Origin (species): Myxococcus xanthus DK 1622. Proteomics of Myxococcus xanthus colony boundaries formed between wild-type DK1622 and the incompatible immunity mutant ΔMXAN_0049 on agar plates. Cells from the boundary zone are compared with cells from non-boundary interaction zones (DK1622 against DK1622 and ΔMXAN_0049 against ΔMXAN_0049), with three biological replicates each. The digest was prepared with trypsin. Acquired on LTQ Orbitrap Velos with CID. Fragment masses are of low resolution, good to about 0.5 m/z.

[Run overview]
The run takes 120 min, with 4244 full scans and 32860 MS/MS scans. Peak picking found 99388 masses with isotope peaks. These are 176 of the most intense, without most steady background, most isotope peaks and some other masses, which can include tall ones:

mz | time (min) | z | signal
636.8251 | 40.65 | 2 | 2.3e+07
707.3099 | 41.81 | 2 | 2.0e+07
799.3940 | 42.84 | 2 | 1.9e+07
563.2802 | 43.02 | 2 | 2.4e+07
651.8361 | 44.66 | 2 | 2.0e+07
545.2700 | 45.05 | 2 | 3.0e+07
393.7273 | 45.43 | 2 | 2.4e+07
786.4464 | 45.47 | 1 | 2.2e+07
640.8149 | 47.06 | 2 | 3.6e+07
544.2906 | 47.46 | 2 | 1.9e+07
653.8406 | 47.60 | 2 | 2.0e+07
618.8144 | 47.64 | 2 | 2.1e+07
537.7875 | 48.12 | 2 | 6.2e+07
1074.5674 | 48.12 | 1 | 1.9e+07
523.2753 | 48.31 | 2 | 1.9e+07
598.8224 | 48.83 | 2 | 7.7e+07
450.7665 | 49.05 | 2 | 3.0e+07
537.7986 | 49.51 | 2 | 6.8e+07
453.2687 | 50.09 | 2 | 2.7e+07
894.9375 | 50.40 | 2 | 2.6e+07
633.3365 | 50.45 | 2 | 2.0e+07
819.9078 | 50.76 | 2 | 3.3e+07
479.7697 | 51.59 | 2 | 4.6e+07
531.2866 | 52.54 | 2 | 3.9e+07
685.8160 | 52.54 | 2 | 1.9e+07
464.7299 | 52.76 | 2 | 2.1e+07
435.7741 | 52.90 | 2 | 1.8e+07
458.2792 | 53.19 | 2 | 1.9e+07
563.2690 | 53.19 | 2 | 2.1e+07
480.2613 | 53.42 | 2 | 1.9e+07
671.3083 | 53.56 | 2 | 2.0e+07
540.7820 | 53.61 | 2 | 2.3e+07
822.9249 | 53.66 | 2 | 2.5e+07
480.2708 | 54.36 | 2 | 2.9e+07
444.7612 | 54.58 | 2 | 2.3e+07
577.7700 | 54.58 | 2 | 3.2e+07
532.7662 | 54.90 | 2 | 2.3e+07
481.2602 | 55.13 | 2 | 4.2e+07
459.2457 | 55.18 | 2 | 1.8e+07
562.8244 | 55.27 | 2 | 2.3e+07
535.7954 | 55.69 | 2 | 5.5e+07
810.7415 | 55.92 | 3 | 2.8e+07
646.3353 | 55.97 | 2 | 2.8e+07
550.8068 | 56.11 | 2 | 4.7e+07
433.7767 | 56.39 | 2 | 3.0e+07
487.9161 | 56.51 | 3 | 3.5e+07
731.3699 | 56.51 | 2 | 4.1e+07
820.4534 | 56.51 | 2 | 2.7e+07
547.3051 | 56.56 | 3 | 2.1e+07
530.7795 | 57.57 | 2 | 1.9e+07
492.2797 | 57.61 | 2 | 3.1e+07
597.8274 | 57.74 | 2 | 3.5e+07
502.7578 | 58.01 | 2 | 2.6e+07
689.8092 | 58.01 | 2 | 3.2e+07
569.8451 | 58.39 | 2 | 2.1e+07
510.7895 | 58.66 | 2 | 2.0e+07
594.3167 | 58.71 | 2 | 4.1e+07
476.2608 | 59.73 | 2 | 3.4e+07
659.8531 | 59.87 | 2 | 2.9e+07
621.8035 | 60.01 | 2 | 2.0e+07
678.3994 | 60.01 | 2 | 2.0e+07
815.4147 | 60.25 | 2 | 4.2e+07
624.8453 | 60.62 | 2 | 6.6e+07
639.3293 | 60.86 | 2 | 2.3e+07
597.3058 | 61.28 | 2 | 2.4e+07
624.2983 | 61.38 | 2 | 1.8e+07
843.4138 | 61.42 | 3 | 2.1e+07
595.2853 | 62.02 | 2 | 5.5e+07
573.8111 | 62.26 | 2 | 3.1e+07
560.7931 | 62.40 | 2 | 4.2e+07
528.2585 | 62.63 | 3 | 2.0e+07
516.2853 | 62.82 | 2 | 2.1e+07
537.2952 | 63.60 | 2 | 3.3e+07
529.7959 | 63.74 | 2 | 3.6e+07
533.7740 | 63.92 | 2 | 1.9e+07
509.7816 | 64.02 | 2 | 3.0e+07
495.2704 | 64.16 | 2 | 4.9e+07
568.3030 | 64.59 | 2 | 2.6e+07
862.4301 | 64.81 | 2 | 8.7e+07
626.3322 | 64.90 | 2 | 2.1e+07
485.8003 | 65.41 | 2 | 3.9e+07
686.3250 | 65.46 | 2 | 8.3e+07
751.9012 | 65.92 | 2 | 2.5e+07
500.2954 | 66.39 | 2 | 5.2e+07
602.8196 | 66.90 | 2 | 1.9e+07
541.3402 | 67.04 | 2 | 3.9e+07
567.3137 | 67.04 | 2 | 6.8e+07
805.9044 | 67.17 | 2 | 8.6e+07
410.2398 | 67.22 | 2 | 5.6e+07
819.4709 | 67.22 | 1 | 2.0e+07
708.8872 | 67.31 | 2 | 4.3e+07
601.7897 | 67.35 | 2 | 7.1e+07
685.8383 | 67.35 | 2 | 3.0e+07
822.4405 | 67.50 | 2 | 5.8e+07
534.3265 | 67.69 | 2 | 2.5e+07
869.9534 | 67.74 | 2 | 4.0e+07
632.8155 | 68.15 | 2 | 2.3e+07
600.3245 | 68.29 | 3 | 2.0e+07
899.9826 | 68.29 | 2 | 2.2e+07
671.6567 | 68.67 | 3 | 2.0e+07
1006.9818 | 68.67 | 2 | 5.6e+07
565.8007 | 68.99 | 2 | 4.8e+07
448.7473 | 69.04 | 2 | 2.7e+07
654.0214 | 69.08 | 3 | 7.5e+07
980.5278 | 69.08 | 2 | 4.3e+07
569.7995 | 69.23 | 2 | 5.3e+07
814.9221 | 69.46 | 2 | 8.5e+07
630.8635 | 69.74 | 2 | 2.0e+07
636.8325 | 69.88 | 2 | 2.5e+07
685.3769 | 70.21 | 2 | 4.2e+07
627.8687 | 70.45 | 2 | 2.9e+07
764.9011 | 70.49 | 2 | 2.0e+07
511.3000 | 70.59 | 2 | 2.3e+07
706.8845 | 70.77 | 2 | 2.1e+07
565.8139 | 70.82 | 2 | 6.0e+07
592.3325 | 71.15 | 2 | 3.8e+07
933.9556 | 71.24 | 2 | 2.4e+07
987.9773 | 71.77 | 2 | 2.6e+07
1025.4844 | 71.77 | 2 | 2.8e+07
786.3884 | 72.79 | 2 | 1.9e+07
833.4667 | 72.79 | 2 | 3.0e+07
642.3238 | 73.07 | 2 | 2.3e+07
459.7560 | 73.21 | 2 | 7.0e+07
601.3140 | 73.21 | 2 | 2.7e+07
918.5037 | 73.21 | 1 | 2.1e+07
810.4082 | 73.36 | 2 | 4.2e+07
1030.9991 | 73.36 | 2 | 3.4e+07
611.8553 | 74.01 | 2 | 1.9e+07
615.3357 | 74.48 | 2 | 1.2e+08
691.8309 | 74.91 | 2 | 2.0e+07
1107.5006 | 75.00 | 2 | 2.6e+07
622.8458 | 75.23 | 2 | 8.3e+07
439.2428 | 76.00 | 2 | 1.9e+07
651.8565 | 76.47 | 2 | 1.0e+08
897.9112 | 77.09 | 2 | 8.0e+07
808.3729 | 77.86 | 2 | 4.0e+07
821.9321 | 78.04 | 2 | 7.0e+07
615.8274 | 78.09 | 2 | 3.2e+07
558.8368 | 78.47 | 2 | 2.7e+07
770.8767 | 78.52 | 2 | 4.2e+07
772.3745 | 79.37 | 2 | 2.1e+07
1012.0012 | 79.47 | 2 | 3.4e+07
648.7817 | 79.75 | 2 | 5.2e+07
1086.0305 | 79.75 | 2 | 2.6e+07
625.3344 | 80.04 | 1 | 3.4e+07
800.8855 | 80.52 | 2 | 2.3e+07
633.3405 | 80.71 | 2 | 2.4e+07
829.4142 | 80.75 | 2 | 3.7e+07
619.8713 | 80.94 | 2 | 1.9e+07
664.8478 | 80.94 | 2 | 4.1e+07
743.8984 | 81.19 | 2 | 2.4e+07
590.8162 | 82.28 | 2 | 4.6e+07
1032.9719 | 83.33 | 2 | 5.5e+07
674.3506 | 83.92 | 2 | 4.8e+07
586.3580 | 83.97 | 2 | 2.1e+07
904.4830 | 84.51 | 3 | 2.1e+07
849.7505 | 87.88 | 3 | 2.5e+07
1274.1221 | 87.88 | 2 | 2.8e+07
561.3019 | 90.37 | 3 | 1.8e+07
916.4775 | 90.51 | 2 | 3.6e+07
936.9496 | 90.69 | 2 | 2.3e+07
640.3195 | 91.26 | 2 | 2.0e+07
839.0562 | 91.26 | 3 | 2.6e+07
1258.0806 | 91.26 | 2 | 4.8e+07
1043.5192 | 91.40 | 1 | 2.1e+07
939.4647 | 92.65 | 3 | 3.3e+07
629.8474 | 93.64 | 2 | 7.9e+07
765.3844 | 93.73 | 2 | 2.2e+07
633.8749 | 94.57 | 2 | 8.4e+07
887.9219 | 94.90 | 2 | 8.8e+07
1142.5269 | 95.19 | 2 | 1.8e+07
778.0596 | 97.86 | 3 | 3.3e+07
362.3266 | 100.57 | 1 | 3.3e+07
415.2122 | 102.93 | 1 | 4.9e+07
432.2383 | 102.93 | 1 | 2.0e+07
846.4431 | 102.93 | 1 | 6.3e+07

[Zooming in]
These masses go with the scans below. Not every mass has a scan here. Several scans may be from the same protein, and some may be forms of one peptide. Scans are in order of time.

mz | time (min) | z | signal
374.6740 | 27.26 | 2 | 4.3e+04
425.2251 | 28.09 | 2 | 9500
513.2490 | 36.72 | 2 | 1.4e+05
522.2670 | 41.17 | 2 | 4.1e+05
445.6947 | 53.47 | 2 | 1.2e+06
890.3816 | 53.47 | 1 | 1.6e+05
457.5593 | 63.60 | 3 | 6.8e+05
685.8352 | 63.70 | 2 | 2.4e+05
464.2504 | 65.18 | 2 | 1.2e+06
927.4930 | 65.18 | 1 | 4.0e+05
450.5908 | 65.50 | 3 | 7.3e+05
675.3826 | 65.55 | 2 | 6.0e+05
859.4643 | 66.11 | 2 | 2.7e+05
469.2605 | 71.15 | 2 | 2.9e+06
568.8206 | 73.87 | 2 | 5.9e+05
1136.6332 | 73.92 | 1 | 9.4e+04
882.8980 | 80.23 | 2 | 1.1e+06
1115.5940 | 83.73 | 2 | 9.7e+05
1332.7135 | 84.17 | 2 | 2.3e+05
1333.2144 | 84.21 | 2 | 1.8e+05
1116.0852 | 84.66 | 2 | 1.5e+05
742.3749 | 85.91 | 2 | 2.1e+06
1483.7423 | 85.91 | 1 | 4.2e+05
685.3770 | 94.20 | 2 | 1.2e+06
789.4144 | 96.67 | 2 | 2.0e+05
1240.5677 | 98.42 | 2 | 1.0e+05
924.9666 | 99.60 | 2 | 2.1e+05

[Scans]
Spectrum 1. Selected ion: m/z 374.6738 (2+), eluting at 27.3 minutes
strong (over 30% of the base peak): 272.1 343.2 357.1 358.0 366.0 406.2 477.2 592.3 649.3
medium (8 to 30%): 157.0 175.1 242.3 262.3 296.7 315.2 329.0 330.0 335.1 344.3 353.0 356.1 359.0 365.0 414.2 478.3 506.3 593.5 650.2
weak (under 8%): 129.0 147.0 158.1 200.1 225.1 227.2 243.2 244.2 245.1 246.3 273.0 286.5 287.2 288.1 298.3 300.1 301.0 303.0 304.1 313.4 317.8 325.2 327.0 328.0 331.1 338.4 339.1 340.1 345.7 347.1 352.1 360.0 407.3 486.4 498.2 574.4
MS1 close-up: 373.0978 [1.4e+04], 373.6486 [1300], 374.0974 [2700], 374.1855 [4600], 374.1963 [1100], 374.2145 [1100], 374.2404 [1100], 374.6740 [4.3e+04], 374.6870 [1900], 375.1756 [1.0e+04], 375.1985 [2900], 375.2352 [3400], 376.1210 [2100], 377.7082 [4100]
Assignment: VGDAAC[Carbamidomethyl]R (99%)
Source protein: Lipoprotein (MXAN_6709, Q1CXP7)
Fragment assignments:
175.1 y1 +R
335.1 y2 +C[Carbamidomethyl]
406.2 y3 +A
477.2 y4 +A
592.3 y5 +D
296.7 y5²⁺
649.3 y6 +G
157.0 b2 +VG
272.1 b3 +D
343.2 b4 +A
414.2 b5 +A
129.0 a2
244.2 a3
366.0 precursor-H2O²⁺
407.3 y3 isotope
478.3 y4 isotope
593.5 y5 isotope
650.2 y6 isotope

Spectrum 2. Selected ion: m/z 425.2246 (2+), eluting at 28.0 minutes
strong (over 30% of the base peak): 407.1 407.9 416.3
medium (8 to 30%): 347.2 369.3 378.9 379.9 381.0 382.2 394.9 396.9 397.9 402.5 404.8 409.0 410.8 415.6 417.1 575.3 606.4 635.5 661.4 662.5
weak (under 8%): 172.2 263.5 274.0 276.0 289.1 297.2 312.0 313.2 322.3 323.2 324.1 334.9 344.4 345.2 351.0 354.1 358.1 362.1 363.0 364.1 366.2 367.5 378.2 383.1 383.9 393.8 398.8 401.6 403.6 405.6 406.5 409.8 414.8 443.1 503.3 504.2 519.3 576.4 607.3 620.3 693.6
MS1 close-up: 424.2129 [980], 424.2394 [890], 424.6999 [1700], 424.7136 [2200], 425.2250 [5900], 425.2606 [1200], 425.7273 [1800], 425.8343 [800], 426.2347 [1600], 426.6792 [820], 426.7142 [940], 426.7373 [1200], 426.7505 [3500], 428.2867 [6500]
Assignment: STSATGAVR (99%)
Source protein: ATP synthase subunit b (atpF, Q1DF98)
Fragment assignments:
402.5 y4
503.3 y5 +T
661.4 y7 +SA
347.2 b4
416.3 precursor-H2O²⁺
403.6 y4 isotope
662.5 y7 isotope

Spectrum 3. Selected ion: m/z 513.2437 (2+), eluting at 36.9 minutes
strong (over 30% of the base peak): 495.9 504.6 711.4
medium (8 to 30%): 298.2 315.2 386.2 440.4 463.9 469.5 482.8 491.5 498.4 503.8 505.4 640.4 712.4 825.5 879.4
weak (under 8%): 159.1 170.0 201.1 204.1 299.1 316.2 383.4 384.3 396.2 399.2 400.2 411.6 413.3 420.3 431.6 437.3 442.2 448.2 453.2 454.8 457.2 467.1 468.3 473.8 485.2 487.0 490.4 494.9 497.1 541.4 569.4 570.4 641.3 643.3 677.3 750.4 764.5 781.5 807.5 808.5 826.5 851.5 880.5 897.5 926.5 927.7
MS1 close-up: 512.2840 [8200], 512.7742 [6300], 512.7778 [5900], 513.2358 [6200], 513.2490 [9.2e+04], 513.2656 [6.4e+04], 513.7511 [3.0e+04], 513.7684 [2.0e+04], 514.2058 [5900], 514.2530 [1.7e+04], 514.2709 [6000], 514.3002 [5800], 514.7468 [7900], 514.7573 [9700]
Assignment: WQAAADAHR (90%)
Source protein: Lipoprotein (MXAN_6709, Q1CXP7)
Fragment assignments:
383.4 y3 +AHR
498.4 y4 +D
569.4 y5 +A
640.4 y6 +A
711.4 y7 +A
420.3 y8²⁺ +Q
315.2 b2 +WQ
386.2 b3 +A
457.2 b4 +A
643.3 b6 +AD
851.5 b8 +AH
298.2 b2-NH3
504.6 precursor-H2O²⁺
570.4 y5 isotope
641.3 y6 isotope
712.4 y7 isotope

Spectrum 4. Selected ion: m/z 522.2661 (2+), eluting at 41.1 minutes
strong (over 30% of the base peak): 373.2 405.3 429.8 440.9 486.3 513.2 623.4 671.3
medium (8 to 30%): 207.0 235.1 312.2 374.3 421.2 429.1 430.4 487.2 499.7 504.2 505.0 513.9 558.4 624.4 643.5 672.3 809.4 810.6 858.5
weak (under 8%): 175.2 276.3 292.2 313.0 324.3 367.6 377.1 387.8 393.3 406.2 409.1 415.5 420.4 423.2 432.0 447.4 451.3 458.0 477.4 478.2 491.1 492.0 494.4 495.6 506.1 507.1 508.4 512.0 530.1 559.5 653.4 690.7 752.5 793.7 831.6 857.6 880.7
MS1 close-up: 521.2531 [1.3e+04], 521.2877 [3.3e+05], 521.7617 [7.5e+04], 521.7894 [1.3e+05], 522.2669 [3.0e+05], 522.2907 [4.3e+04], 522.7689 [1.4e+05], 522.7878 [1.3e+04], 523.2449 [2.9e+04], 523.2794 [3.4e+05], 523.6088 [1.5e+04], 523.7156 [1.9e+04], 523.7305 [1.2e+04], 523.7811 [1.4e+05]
Assignment: YAGEHLPTR (50%); else YAGEHIPTR (50%)
The sequence fits with Ile and with Leu.
Source protein: Lipoprotein (MXAN_6709, Q1CXP7)
Fragment assignments (top candidate):
175.2 y1 +R
276.3 y2 +T
373.2 y3 +P
486.3 y4 +L
623.4 y5 +H
312.2 y5²⁺
752.5 y6 +E
809.4 y7 +G
405.3 y7²⁺
440.9 y8²⁺ +A
235.1 b2 +YA
292.2 b3 +G
421.2 b4 +E
671.3 b6 +HL
207.0 a2
513.2 precursor-H2O²⁺
374.3 y3 isotope
487.2 y4 isotope
624.4 y5 isotope
672.3 b6 isotope
810.6 y7 isotope

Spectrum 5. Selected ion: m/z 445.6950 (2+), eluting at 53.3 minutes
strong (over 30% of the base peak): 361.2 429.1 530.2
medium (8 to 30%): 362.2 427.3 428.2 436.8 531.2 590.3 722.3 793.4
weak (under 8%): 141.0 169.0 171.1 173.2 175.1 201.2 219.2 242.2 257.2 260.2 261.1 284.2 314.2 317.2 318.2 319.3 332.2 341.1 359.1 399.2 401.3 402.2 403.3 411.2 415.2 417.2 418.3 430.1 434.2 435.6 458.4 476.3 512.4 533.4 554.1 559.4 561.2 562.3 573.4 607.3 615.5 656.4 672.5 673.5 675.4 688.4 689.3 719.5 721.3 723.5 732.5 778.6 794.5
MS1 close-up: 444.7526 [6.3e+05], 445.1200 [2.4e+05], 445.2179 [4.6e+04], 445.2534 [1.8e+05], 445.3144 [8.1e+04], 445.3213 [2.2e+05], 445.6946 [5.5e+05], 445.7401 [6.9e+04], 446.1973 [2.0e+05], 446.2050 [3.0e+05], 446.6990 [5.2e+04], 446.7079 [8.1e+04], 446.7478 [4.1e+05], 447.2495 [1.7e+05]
Assignment: PADMDWR (99%)
Source protein: Lipoprotein (MXAN_6709, Q1CXP7)
Fragment assignments:
175.1 y1 +R
361.2 y2 +W
476.3 y3 +D
607.3 y4 +M
722.3 y5 +D
793.4 y6 +A
284.2 b3 +PAD
415.2 b4 +M
530.2 b5 +D
590.3 y4-NH3
436.8 precursor-H2O²⁺
362.2 y2 isotope
531.2 b5 isotope
794.5 y6 isotope

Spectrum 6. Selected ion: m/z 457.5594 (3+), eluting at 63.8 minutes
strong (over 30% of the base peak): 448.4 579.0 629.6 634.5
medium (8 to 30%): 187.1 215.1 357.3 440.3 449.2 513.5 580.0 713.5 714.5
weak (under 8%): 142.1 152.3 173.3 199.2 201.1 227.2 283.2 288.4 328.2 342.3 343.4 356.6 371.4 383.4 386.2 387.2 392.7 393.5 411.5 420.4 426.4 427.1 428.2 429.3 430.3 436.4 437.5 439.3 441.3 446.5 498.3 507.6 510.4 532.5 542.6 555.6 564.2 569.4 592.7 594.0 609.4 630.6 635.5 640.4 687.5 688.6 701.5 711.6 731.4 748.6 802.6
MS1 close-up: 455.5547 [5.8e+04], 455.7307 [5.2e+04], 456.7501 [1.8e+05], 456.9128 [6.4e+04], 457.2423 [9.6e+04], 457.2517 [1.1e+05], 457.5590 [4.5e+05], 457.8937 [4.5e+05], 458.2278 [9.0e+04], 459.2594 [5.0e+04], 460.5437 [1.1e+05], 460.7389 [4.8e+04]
Compared with scan 3, this peptide measures about 345.18 Da heavier. Shared peaks include that scan's y3, y4, y5 and y6. Shifted by that mass: scan 3's b3 to 731.4 (b6 here).
Assignment: LTMWQAAADAHR (99%)
Source protein: Lipoprotein (MXAN_6709, Q1CXP7)
Fragment assignments:
383.4 y3 +AHR
498.3 y4 +D
569.4 y5 +A
640.4 y6 +A
513.5 y9²⁺ +WQA
579.0 y10²⁺ +M
629.6 y11²⁺ +T
215.1 b2 +LT
731.4 b6
713.5 b6-H2O
357.3 b6-H2O²⁺
187.1 a2
714.5 b6-H2O isotope

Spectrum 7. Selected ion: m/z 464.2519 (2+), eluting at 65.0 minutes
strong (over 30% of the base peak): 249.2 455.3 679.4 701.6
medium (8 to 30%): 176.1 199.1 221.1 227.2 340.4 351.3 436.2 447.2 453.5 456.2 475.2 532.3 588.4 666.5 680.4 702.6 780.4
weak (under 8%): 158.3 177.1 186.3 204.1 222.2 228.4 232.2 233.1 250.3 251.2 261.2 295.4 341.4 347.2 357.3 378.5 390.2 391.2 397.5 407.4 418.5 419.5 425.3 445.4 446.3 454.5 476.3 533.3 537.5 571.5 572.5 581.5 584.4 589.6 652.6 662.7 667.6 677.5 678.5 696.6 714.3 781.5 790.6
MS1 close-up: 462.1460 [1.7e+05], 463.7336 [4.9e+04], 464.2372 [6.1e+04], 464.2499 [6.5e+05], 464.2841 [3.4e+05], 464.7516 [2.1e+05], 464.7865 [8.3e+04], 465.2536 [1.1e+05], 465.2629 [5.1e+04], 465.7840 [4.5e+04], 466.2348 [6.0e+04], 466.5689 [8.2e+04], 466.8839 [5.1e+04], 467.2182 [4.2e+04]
Assignment: FTFNTLGK (99%)
Source protein: Lipoprotein (MXAN_6709, Q1CXP7)
Fragment assignments:
204.1 y2 +GK
532.3 y5 +NTL
679.4 y6 +F
340.4 y6²⁺
780.4 y7 +T
249.2 b2 +FT
221.1 a2
455.3 precursor-H2O²⁺
533.3 y5 isotope
680.4 y6 isotope

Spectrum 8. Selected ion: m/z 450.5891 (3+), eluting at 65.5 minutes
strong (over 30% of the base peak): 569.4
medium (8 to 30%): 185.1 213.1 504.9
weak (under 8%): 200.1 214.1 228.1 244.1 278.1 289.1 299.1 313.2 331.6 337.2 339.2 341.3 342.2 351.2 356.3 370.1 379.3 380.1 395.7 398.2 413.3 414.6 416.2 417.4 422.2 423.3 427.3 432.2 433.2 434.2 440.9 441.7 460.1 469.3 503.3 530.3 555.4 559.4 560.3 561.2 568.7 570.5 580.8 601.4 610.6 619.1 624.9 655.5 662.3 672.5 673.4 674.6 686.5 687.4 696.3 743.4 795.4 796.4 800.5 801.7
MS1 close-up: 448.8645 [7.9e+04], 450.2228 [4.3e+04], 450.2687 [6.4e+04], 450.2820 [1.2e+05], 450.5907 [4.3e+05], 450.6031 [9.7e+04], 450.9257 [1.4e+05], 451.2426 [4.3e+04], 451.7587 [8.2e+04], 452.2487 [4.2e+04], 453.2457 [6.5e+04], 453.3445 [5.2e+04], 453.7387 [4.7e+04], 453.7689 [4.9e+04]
Assignment: LVEAFKPLYGGR (99%)
Source protein: Lipoprotein (MXAN_6709, Q1CXP7)
Fragment assignments:
504.9 y9²⁺
569.4 y10²⁺ +E
619.1 y11²⁺ +V
213.1 b2 +LV
342.2 b3 +E
185.1 a2

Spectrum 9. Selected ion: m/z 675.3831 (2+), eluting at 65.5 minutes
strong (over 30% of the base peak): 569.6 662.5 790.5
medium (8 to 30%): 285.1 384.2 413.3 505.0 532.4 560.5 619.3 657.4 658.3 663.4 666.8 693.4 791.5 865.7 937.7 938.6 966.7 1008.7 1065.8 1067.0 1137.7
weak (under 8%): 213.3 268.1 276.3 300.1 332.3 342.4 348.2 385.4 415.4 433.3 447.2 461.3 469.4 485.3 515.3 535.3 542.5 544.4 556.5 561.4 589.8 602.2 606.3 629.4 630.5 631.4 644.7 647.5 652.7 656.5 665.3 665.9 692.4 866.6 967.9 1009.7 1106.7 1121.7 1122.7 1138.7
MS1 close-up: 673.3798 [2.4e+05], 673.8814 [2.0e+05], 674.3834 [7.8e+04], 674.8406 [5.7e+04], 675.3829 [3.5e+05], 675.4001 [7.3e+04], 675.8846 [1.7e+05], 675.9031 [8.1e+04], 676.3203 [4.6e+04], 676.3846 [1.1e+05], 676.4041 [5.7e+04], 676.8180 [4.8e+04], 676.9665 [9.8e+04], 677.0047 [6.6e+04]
Same neutral mass as scan 8, at another charge and at about the same time. Recurring here: scan 8's b2, b3, y9²⁺ and y10²⁺.
Assignment: LVEAFKPLYGGR (99%)
Source protein: Lipoprotein (MXAN_6709, Q1CXP7)
Fragment assignments:
662.5 y6
790.5 y7 +K
937.7 y8 +F
469.4 y8²⁺
1008.7 y9 +A
505.0 y9²⁺
1137.7 y10 +E
569.6 y10²⁺
213.3 b2 +LV
342.4 b3 +E
413.3 b4 +A
560.5 b5 +F
542.5 b5-H2O
532.4 a5
561.4 b5 isotope
663.4 y6 isotope
791.5 y7 isotope
938.6 y8 isotope
1009.7 y9 isotope
1138.7 y10 isotope

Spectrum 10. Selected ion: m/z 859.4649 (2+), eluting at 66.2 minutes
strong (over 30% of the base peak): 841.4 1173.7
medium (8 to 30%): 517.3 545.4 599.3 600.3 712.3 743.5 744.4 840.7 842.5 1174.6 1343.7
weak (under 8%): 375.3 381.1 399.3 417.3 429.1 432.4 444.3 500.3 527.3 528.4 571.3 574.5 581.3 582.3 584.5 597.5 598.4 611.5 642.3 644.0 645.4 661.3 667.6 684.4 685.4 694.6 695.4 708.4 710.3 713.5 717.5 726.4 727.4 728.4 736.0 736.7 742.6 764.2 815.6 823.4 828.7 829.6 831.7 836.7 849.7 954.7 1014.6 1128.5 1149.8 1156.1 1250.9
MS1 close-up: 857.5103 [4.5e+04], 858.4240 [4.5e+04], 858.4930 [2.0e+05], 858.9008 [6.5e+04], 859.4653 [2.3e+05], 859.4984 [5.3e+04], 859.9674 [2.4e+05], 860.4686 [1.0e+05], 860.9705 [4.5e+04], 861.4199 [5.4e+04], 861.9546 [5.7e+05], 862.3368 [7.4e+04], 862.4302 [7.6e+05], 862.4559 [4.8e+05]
Assignment: FVQGLPLNSTSATGAVR (99%)
Source protein: ATP synthase subunit b (atpF, Q1DF98)
Fragment assignments:
574.5 y6
661.3 y7 +S
1173.7 y12
1343.7 y14 +GL
375.3 b3 +FVQ
432.4 b4 +G
545.4 b5 +L
642.3 b6 +P
744.4 y8-H2O
527.3 b5-H2O
528.4 b5-NH3
517.3 a5
1174.6 y12 isotope

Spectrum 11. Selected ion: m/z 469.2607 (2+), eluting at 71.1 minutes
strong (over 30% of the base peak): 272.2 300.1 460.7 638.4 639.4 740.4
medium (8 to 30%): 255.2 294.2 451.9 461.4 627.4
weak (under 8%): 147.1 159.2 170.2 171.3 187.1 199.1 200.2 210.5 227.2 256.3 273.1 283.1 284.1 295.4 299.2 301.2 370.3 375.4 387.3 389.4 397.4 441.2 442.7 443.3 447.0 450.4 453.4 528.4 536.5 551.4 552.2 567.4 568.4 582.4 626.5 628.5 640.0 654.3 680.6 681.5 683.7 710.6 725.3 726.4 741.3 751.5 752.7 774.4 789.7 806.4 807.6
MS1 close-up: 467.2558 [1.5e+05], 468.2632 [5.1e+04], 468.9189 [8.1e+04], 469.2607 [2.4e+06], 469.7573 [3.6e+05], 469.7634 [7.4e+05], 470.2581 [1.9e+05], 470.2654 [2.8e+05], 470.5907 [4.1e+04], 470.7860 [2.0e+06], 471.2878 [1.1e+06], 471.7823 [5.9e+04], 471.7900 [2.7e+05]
Assignment: WLSTGVFK (99%)
Source protein: Lipoprotein (MXAN_6709, Q1CXP7)
Fragment assignments:
294.2 y2 +FK
450.4 y4 +GV
551.4 y5 +T
638.4 y6 +S
751.5 y7 +L
300.1 b2 +WL
387.3 b3 +S
627.4 b6-NH3
774.4 b7-NH3
272.2 a2
460.7 precursor-H2O²⁺
552.2 y5 isotope
628.5 b6-NH3 isotope
639.4 y6 isotope
752.7 y7 isotope

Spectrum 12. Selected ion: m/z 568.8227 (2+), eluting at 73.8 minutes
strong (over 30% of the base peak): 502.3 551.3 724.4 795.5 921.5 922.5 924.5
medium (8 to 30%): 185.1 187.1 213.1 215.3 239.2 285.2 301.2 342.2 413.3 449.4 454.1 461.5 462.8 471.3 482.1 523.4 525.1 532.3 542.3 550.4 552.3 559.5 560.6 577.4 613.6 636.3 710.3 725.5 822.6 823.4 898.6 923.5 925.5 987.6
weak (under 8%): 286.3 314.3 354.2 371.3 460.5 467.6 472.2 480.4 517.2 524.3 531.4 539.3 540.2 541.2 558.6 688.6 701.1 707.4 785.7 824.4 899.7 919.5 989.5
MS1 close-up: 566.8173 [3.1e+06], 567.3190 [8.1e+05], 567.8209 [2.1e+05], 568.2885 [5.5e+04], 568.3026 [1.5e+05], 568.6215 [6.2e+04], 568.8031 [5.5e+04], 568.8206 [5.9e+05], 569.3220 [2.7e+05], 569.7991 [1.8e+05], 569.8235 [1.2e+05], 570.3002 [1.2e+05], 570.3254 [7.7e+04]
Compared with scan 8, this peptide measures about 213.11 Da lighter. Recurring here: that scan's b2 and b3. Moved by the same mass, divided by the ion's charge: that scan's y10²⁺ to 462.8 (y8²⁺ here).
Assignment: LVEAFKPLYG (99%)
Source protein: Lipoprotein (MXAN_6709, Q1CXP7)
Fragment assignments:
239.2 y2 +YG
449.4 y4 +PL
577.4 y5 +K
724.4 y6 +F
795.5 y7 +A
924.5 y8 +E
462.8 y8²⁺
213.1 b2 +LV
342.2 b3 +E
413.3 b4 +A
898.6 b8
531.4 b9²⁺ +Y
707.4 y6-NH3
542.3 b5-H2O
314.3 a3
725.5 y6 isotope
899.7 b8 isotope
925.5 y8 isotope

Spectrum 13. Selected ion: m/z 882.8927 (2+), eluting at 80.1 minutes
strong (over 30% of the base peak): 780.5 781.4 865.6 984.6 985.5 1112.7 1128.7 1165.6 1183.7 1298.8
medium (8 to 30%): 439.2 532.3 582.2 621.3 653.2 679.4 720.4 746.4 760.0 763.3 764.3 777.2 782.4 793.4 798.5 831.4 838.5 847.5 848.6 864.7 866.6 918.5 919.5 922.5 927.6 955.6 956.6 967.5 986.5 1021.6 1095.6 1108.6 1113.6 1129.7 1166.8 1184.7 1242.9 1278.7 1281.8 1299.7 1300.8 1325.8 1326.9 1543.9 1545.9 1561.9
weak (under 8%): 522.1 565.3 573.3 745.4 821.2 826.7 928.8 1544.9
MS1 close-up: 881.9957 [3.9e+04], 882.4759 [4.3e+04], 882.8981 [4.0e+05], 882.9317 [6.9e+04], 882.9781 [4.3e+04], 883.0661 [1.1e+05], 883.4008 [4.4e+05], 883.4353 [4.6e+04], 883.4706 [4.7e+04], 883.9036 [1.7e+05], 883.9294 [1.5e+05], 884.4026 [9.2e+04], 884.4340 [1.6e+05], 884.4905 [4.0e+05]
Against scan 7, this peptide measures about 837.28 Da heavier. Recurring here: scan 7's y5, y6 and y7.
Assignment: MDGYDAQGFTFNTLGK (99%)
Source protein: Lipoprotein (MXAN_6709, Q1CXP7)
Fragment assignments:
532.3 y5
679.4 y6 +F
780.5 y7 +T
927.6 y8 +F
984.6 y9 +G
1112.7 y10 +Q
1183.7 y11 +A
1298.8 y12 +D
760.0 y14²⁺ +GY
582.2 b5
653.2 b6 +A
781.4 b7 +Q
838.5 b8 +G
1095.6 y10-NH3
565.3 b5-NH3
763.3 b7-H2O
1543.9 b14-H2O
439.2 a4
967.5 b9-H2O or y9-NH3
782.4 b7 isotope
928.8 y8 isotope
1113.6 y10 isotope
1184.7 y11 isotope
1299.7 y12 isotope

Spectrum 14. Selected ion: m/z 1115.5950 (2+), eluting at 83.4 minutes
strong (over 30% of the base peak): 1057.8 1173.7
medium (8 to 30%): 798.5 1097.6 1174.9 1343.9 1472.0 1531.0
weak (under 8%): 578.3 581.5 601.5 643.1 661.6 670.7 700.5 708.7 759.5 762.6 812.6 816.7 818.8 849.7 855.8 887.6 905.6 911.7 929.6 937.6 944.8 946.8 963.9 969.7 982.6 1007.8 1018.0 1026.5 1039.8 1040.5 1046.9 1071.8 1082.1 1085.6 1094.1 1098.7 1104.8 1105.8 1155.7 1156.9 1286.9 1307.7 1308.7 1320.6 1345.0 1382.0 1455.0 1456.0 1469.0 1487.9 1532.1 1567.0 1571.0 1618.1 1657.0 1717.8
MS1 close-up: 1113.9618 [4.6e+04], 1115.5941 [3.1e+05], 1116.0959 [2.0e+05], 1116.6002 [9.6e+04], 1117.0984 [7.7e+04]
Compared with scan 10, this peptide measures about 512.26 Da heavier. Recurring here: that scan's y7, y12 and y14. Moved by the same mass: scan 10's b3 to 887.6 (b8 here), b4 to 944.8 (b9 here), b5 to 1057.8 (b10 here).
Assignment: ALAEQFVQGLPLNSTSATGAVR (99%)
Source protein: ATP synthase subunit b (atpF, Q1DF98)
Fragment assignments:
661.6 y7
762.6 y8 +T
849.7 y9 +S
1173.7 y12 +PLN
1286.9 y13 +L
1343.9 y14 +G
1472.0 y15 +Q
1571.0 y16 +V
759.5 b7
887.6 b8 +Q
944.8 b9 +G
1057.8 b10 +L
1382.0 b13 +PLN
1469.0 b14 +S
1657.0 b16 +TS
1155.7 y12-H2O
1455.0 y15-NH3
1039.8 b10-H2O
1345.0 y14 isotope
1456.0 y15-NH3 isotope

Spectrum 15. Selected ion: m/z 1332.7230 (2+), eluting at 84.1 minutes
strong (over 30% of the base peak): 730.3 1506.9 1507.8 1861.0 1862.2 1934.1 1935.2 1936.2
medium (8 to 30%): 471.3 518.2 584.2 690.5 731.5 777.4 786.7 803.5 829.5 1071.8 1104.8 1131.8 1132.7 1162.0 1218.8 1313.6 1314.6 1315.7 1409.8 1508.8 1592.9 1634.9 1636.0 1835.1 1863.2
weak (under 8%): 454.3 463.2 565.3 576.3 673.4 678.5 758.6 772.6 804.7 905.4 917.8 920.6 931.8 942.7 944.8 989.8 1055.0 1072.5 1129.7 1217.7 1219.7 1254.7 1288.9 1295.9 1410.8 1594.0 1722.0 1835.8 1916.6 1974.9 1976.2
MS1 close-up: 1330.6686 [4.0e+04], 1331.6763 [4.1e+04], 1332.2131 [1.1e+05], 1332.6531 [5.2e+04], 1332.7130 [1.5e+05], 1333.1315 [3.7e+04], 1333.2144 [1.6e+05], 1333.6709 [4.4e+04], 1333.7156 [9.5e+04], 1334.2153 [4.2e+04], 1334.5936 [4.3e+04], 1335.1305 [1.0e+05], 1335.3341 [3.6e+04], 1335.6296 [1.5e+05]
Assignment: IIDYALNPEKPPQIEIVPDEELK isolated at M+1 (50%); else IIDYALNPEKPPQLEIVPDEELK isolated at M+1 (50%)
The sequence fits with Ile and with Leu.
Source protein: Uncharacterized protein (MXAN_4553, Q1D3Q2)
Fragment assignments (top candidate):
518.2 y4
730.3 y6 +PD
829.5 y7 +V
942.7 y8 +I
1409.8 y12
1506.9 y13 +P
1634.9 y14 +K
1861.0 y16 +PE
1162.0 y20²⁺
576.3 b5
803.5 b7 +LN
1254.7 b11
1592.9 b14 +PQI
1722.0 b15 +E
1835.1 b16 +I
1934.1 b17 +V
1129.7 a10
731.5 y6 isotope
804.7 b7 isotope
1410.8 y12 isotope
1507.8 y13 isotope
1594.0 b14 isotope
1636.0 y14 isotope
1862.2 y16 isotope
1935.2 b17 isotope

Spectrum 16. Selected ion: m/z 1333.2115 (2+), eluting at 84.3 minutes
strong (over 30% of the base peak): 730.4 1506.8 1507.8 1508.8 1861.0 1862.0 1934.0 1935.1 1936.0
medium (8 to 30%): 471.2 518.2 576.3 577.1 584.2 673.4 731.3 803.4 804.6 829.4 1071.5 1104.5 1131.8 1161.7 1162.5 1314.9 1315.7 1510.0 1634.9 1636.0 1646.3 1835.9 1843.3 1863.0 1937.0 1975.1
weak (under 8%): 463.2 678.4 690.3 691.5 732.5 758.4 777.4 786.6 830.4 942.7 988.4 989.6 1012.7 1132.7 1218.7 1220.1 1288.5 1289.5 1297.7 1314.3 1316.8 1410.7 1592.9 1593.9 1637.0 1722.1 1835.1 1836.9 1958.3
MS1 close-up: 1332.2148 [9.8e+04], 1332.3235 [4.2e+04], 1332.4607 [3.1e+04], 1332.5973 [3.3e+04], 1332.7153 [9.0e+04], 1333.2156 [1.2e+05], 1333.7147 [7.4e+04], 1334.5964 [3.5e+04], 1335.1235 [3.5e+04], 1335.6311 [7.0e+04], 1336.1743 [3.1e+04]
Assignment: IIDYALNPEKPPQIEIVPDEELK isolated at M+2 (45%); else IIDYALNPEKPPQLEIVPDEELK isolated at M+2 (45%); else IIDYALNPEKPPQ[Deamidated]IEIVPDEELK isolated at M+1 (5%)
Source protein: Uncharacterized protein (MXAN_4553, Q1D3Q2)
Fragment assignments (top candidate):
518.2 y4
730.4 y6 +PD
829.4 y7 +V
942.7 y8 +I
1071.5 y9 +E
1506.8 y13
1634.9 y14 +K
1861.0 y16 +PE
1975.1 y17 +N
1161.7 y20²⁺ +YAL
576.3 b5
803.4 b7 +LN
1592.9 b14
1835.1 b16 +EI
1934.0 b17 +V
731.3 y6 isotope
830.4 y7 isotope
1507.8 y13 isotope
1593.9 b14 isotope
1636.0 y14 isotope
1862.0 y16 isotope
1935.1 b17 isotope

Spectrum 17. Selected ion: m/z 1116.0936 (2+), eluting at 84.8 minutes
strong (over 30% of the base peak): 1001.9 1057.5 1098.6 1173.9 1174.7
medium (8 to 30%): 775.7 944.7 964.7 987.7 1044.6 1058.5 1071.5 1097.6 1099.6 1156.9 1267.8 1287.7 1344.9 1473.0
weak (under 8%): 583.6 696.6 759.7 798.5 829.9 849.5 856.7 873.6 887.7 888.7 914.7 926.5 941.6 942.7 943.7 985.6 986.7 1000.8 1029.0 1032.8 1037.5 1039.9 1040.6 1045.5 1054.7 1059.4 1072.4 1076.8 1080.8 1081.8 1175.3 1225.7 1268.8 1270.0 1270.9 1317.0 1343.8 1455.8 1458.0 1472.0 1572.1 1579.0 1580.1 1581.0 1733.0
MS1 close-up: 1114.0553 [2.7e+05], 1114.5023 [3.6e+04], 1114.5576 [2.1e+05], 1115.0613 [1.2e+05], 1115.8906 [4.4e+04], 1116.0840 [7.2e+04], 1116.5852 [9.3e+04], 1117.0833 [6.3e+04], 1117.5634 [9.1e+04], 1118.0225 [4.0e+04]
Relative to scan 14, the neutral mass is about 1.00 Da heavier. Recurring here: scan 14's b9, b10 and y9.
Assignment: ALAEQFVQGLPLN[Deamidated]STSATGAVR (85%)
Source protein: ATP synthase subunit b (atpF, Q1DF98)
Fragment assignments:
849.5 y9
964.7 y10 +N[Deamidated]
1174.7 y12 +PL
1287.7 y13 +L
1344.9 y14 +G
1473.0 y15 +Q
1572.1 y16 +V
1080.8 y21²⁺
944.7 b9
1057.5 b10 +L
1267.8 b12 +PL
1455.8 y15-NH3
926.5 b9-H2O
1040.6 b10-NH3
1058.5 b10 isotope
1268.8 b12 isotope

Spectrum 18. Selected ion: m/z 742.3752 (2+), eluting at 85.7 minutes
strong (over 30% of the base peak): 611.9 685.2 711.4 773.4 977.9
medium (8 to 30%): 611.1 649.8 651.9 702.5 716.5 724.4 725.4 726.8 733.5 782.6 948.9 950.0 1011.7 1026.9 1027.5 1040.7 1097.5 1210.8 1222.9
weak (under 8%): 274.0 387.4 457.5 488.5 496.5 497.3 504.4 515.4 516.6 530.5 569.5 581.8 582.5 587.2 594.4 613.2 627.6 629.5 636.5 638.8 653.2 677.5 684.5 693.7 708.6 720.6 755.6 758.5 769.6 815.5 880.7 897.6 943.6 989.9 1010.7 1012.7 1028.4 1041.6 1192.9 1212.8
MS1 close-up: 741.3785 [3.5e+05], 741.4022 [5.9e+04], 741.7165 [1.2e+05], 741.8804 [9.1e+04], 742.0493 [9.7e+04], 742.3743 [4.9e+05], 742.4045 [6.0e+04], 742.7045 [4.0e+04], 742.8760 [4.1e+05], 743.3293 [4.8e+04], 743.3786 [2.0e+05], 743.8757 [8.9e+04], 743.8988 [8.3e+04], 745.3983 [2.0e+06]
Assignment: LSEWADAPVQLPTG (99%)
Source protein: Lipoprotein (MXAN_6709, Q1CXP7)
Fragment assignments:
274.0 y3 +PTG
387.4 y4 +L
515.4 y5 +Q
711.4 y7 +PV
782.6 y8 +A
897.6 y9 +D
587.2 b5
702.5 b6 +D
773.4 b7 +A
1097.5 b10 +PVQ
1210.8 b11 +L
569.5 b5-H2O
684.5 b6-H2O
755.6 b7-H2O
733.5 precursor-H2O²⁺

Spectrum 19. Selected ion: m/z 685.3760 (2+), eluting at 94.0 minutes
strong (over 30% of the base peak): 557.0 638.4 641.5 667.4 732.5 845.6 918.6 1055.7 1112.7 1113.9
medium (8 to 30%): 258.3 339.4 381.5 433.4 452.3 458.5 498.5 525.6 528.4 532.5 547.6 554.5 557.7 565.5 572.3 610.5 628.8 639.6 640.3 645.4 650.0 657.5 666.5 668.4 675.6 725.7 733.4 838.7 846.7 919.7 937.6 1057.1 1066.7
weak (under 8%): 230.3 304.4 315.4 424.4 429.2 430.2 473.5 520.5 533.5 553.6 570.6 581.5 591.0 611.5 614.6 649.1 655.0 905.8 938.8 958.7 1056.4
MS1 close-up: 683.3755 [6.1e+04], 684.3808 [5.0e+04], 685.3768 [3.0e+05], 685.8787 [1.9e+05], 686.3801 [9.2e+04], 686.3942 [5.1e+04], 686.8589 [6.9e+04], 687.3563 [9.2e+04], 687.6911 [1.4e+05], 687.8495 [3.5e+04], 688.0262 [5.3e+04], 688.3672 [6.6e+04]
Assignment: AWGPILSLVEER (99%)
Source protein: ATP synthase subunit b (atpF, Q1DF98)
Fragment assignments:
304.4 y2 +ER
433.4 y3 +E
532.5 y4 +V
645.4 y5 +L
732.5 y6 +S
845.6 y7 +L
958.7 y8 +I
1055.7 y9 +P
528.4 y9²⁺
1112.7 y10 +G
557.0 y10²⁺
650.0 y11²⁺ +W
258.3 b2 +AW
315.4 b3 +G
638.4 b6 +PIL
838.7 b8 +SL
937.6 b9 +V
1066.7 b10 +E
230.3 a2
610.5 a6
533.5 y4 isotope
639.6 b6 isotope
733.4 y6 isotope
846.7 y7 isotope
1113.9 y10 isotope

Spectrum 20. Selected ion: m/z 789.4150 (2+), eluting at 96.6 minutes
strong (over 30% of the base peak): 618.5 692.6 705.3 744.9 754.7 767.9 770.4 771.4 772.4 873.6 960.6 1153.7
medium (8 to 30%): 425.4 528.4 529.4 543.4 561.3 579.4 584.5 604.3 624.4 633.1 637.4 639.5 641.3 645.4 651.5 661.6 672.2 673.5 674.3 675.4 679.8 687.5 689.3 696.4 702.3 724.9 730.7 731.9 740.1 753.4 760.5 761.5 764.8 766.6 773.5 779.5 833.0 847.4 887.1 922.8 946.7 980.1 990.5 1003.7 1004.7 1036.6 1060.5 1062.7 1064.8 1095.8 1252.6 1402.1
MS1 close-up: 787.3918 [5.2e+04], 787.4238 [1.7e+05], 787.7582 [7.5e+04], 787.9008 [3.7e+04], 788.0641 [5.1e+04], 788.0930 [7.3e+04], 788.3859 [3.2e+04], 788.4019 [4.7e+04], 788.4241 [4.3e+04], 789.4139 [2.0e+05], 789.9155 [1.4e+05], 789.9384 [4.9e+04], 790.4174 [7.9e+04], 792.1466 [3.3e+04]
Assignment: VLLVYGDLSPWSASA (99%)
Source protein: Lipoprotein (MXAN_6709, Q1CXP7)
Fragment assignments:
618.5 y6
705.3 y7 +S
990.5 y10 +GDL
1153.7 y11 +Y
1252.6 y12 +V
425.4 b4
645.4 b6 +YG
760.5 b7 +D
873.6 b8 +L
960.6 b9 +S

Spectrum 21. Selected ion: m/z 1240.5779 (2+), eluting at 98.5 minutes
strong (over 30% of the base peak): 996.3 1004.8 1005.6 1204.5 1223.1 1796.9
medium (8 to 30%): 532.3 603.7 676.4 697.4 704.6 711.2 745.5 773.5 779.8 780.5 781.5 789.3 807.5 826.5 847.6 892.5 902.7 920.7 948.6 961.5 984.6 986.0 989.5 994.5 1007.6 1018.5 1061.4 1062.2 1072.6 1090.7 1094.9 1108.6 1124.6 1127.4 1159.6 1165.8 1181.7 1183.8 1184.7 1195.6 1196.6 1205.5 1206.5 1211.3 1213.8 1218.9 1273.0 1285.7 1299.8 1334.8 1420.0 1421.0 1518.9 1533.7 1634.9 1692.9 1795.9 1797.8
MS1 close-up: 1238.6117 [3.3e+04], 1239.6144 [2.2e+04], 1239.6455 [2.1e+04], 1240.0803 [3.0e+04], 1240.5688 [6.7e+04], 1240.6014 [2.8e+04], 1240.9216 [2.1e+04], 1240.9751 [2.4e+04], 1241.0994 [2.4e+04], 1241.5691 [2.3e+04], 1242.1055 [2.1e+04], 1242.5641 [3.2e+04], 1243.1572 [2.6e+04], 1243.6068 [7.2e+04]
Assignment: DELLPFMDGYDAQGFTFNTLGK isolated at M+1 (80%); else DELLPFMDGYDAQ[Deamidated]GFTFNTLGK (10%)
Deamidation and a 13C precursor both add about 1 Da.
Source protein: Lipoprotein (MXAN_6709, Q1CXP7)
Fragment assignments (top candidate):
532.3 y5
780.5 y7 +TF
984.6 y9 +GF
1183.8 y11 +AQ
1518.9 y14 +GYD
1004.8 y18²⁺
961.5 b8
1018.5 b9 +G
1181.7 b10 +Y
1165.8 y11-H2O
996.3 y18-H2O²⁺
697.4 b6-H2O
1184.7 y11 isotope

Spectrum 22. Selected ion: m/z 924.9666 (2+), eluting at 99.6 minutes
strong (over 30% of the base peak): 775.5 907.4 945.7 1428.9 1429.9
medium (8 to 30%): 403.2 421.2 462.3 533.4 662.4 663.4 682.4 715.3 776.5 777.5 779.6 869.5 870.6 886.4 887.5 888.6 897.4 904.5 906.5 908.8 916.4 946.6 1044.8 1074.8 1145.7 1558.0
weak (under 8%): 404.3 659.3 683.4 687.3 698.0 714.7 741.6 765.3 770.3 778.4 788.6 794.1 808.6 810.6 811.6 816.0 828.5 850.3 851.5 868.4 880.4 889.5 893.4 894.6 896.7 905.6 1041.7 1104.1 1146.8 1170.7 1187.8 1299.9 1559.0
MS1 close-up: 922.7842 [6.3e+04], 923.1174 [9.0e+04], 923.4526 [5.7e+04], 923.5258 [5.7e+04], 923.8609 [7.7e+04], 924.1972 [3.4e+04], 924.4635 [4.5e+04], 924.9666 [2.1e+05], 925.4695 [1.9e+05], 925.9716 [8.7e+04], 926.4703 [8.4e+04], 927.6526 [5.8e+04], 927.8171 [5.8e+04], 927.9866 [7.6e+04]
Assignment: QYEPWTVGLLEAWTR (99%)
Source protein: Lipoprotein (MXAN_6709, Q1CXP7)
Fragment assignments:
462.3 y3 +WTR
533.4 y4 +A
662.4 y5 +E
775.5 y6 +L
888.6 y7 +L
945.7 y8 +G
1044.8 y9 +V
1145.7 y10 +T
1428.9 y12 +PW
1558.0 y13 +E
779.6 y13²⁺
421.2 b3 +QYE
904.5 b7
1187.8 b10 +GLL
403.2 b3-H2O
687.3 b5-NH3
1170.7 b10-NH3
777.5 a6
916.4 precursor-H2O²⁺
663.4 y5 isotope
776.5 y6 isotope
905.6 b7 isotope
946.6 y8 isotope
1146.8 y10 isotope
1429.9 y12 isotope
1559.0 y13 isotope

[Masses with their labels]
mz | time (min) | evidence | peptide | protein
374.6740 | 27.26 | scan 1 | VGDAAC[Carbamidomethyl]R | Lipoprotein (Q1CXP7)
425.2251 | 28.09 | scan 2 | STSATGAVR | atpF
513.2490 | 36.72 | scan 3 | WQAAADAHR | Lipoprotein (Q1CXP7)
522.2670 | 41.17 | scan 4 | YAGEHLPTR (I or L uncertain) | Lipoprotein (Q1CXP7)
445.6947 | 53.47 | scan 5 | PADMDWR | Lipoprotein (Q1CXP7)
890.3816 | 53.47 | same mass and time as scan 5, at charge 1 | PADMDWR | Lipoprotein (Q1CXP7)
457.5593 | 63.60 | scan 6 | LTMWQAAADAHR | Lipoprotein (Q1CXP7)
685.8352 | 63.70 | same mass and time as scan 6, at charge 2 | LTMWQAAADAHR | Lipoprotein (Q1CXP7)
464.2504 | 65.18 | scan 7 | FTFNTLGK | Lipoprotein (Q1CXP7)
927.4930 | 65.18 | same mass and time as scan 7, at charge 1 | FTFNTLGK | Lipoprotein (Q1CXP7)
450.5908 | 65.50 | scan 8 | LVEAFKPLYGGR | Lipoprotein (Q1CXP7)
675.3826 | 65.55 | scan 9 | LVEAFKPLYGGR | Lipoprotein (Q1CXP7)
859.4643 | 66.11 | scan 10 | FVQGLPLNSTSATGAVR | atpF
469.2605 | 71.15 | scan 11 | WLSTGVFK | Lipoprotein (Q1CXP7)
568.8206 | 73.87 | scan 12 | LVEAFKPLYG | Lipoprotein (Q1CXP7)
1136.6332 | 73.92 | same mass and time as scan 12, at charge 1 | LVEAFKPLYG | Lipoprotein (Q1CXP7)
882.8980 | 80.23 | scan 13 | MDGYDAQGFTFNTLGK | Lipoprotein (Q1CXP7)
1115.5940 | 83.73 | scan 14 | ALAEQFVQGLPLNSTSATGAVR | atpF
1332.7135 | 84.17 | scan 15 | IIDYALNPEKPPQIEIVPDEELK isolated at M+1 (I or L uncertain) | Uncharacterized protein (Q1D3Q2)
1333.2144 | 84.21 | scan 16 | IIDYALNPEKPPQIEIVPDEELK isolated at M+2 (I or L uncertain) | Uncharacterized protein (Q1D3Q2)
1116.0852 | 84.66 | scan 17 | ALAEQFVQGLPLN[Deamidated]STSATGAVR | atpF
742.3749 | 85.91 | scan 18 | LSEWADAPVQLPTG | Lipoprotein (Q1CXP7)
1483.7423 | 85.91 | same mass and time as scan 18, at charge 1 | LSEWADAPVQLPTG | Lipoprotein (Q1CXP7)
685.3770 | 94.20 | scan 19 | AWGPILSLVEER | atpF
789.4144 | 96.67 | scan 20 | VLLVYGDLSPWSASA | Lipoprotein (Q1CXP7)
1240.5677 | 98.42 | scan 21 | DELLPFMDGYDAQGFTFNTLGK isolated at M+1 (uncertain) | Lipoprotein (Q1CXP7)
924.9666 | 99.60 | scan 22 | QYEPWTVGLLEAWTR | Lipoprotein (Q1CXP7)

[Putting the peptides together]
- Scans 1, 3, 4, 5, 6, 7, 8, 9, 11, 12, 13, 18, 20, 21 and 22: 14 peptides of Lipoprotein (MXAN_6709, Q1CXP7). These scans cover residues 151-157, 159-190, 233-239, 254-275, 362-370, 379-393, 399-413 and 452-465 of its 485 residues.
- Scans 2, 10, 14, 17 and 19: 4 peptides of ATP synthase subunit b (atpF, Q1DF98). These scans cover residues 38-49 and 160-181 of its 184 residues.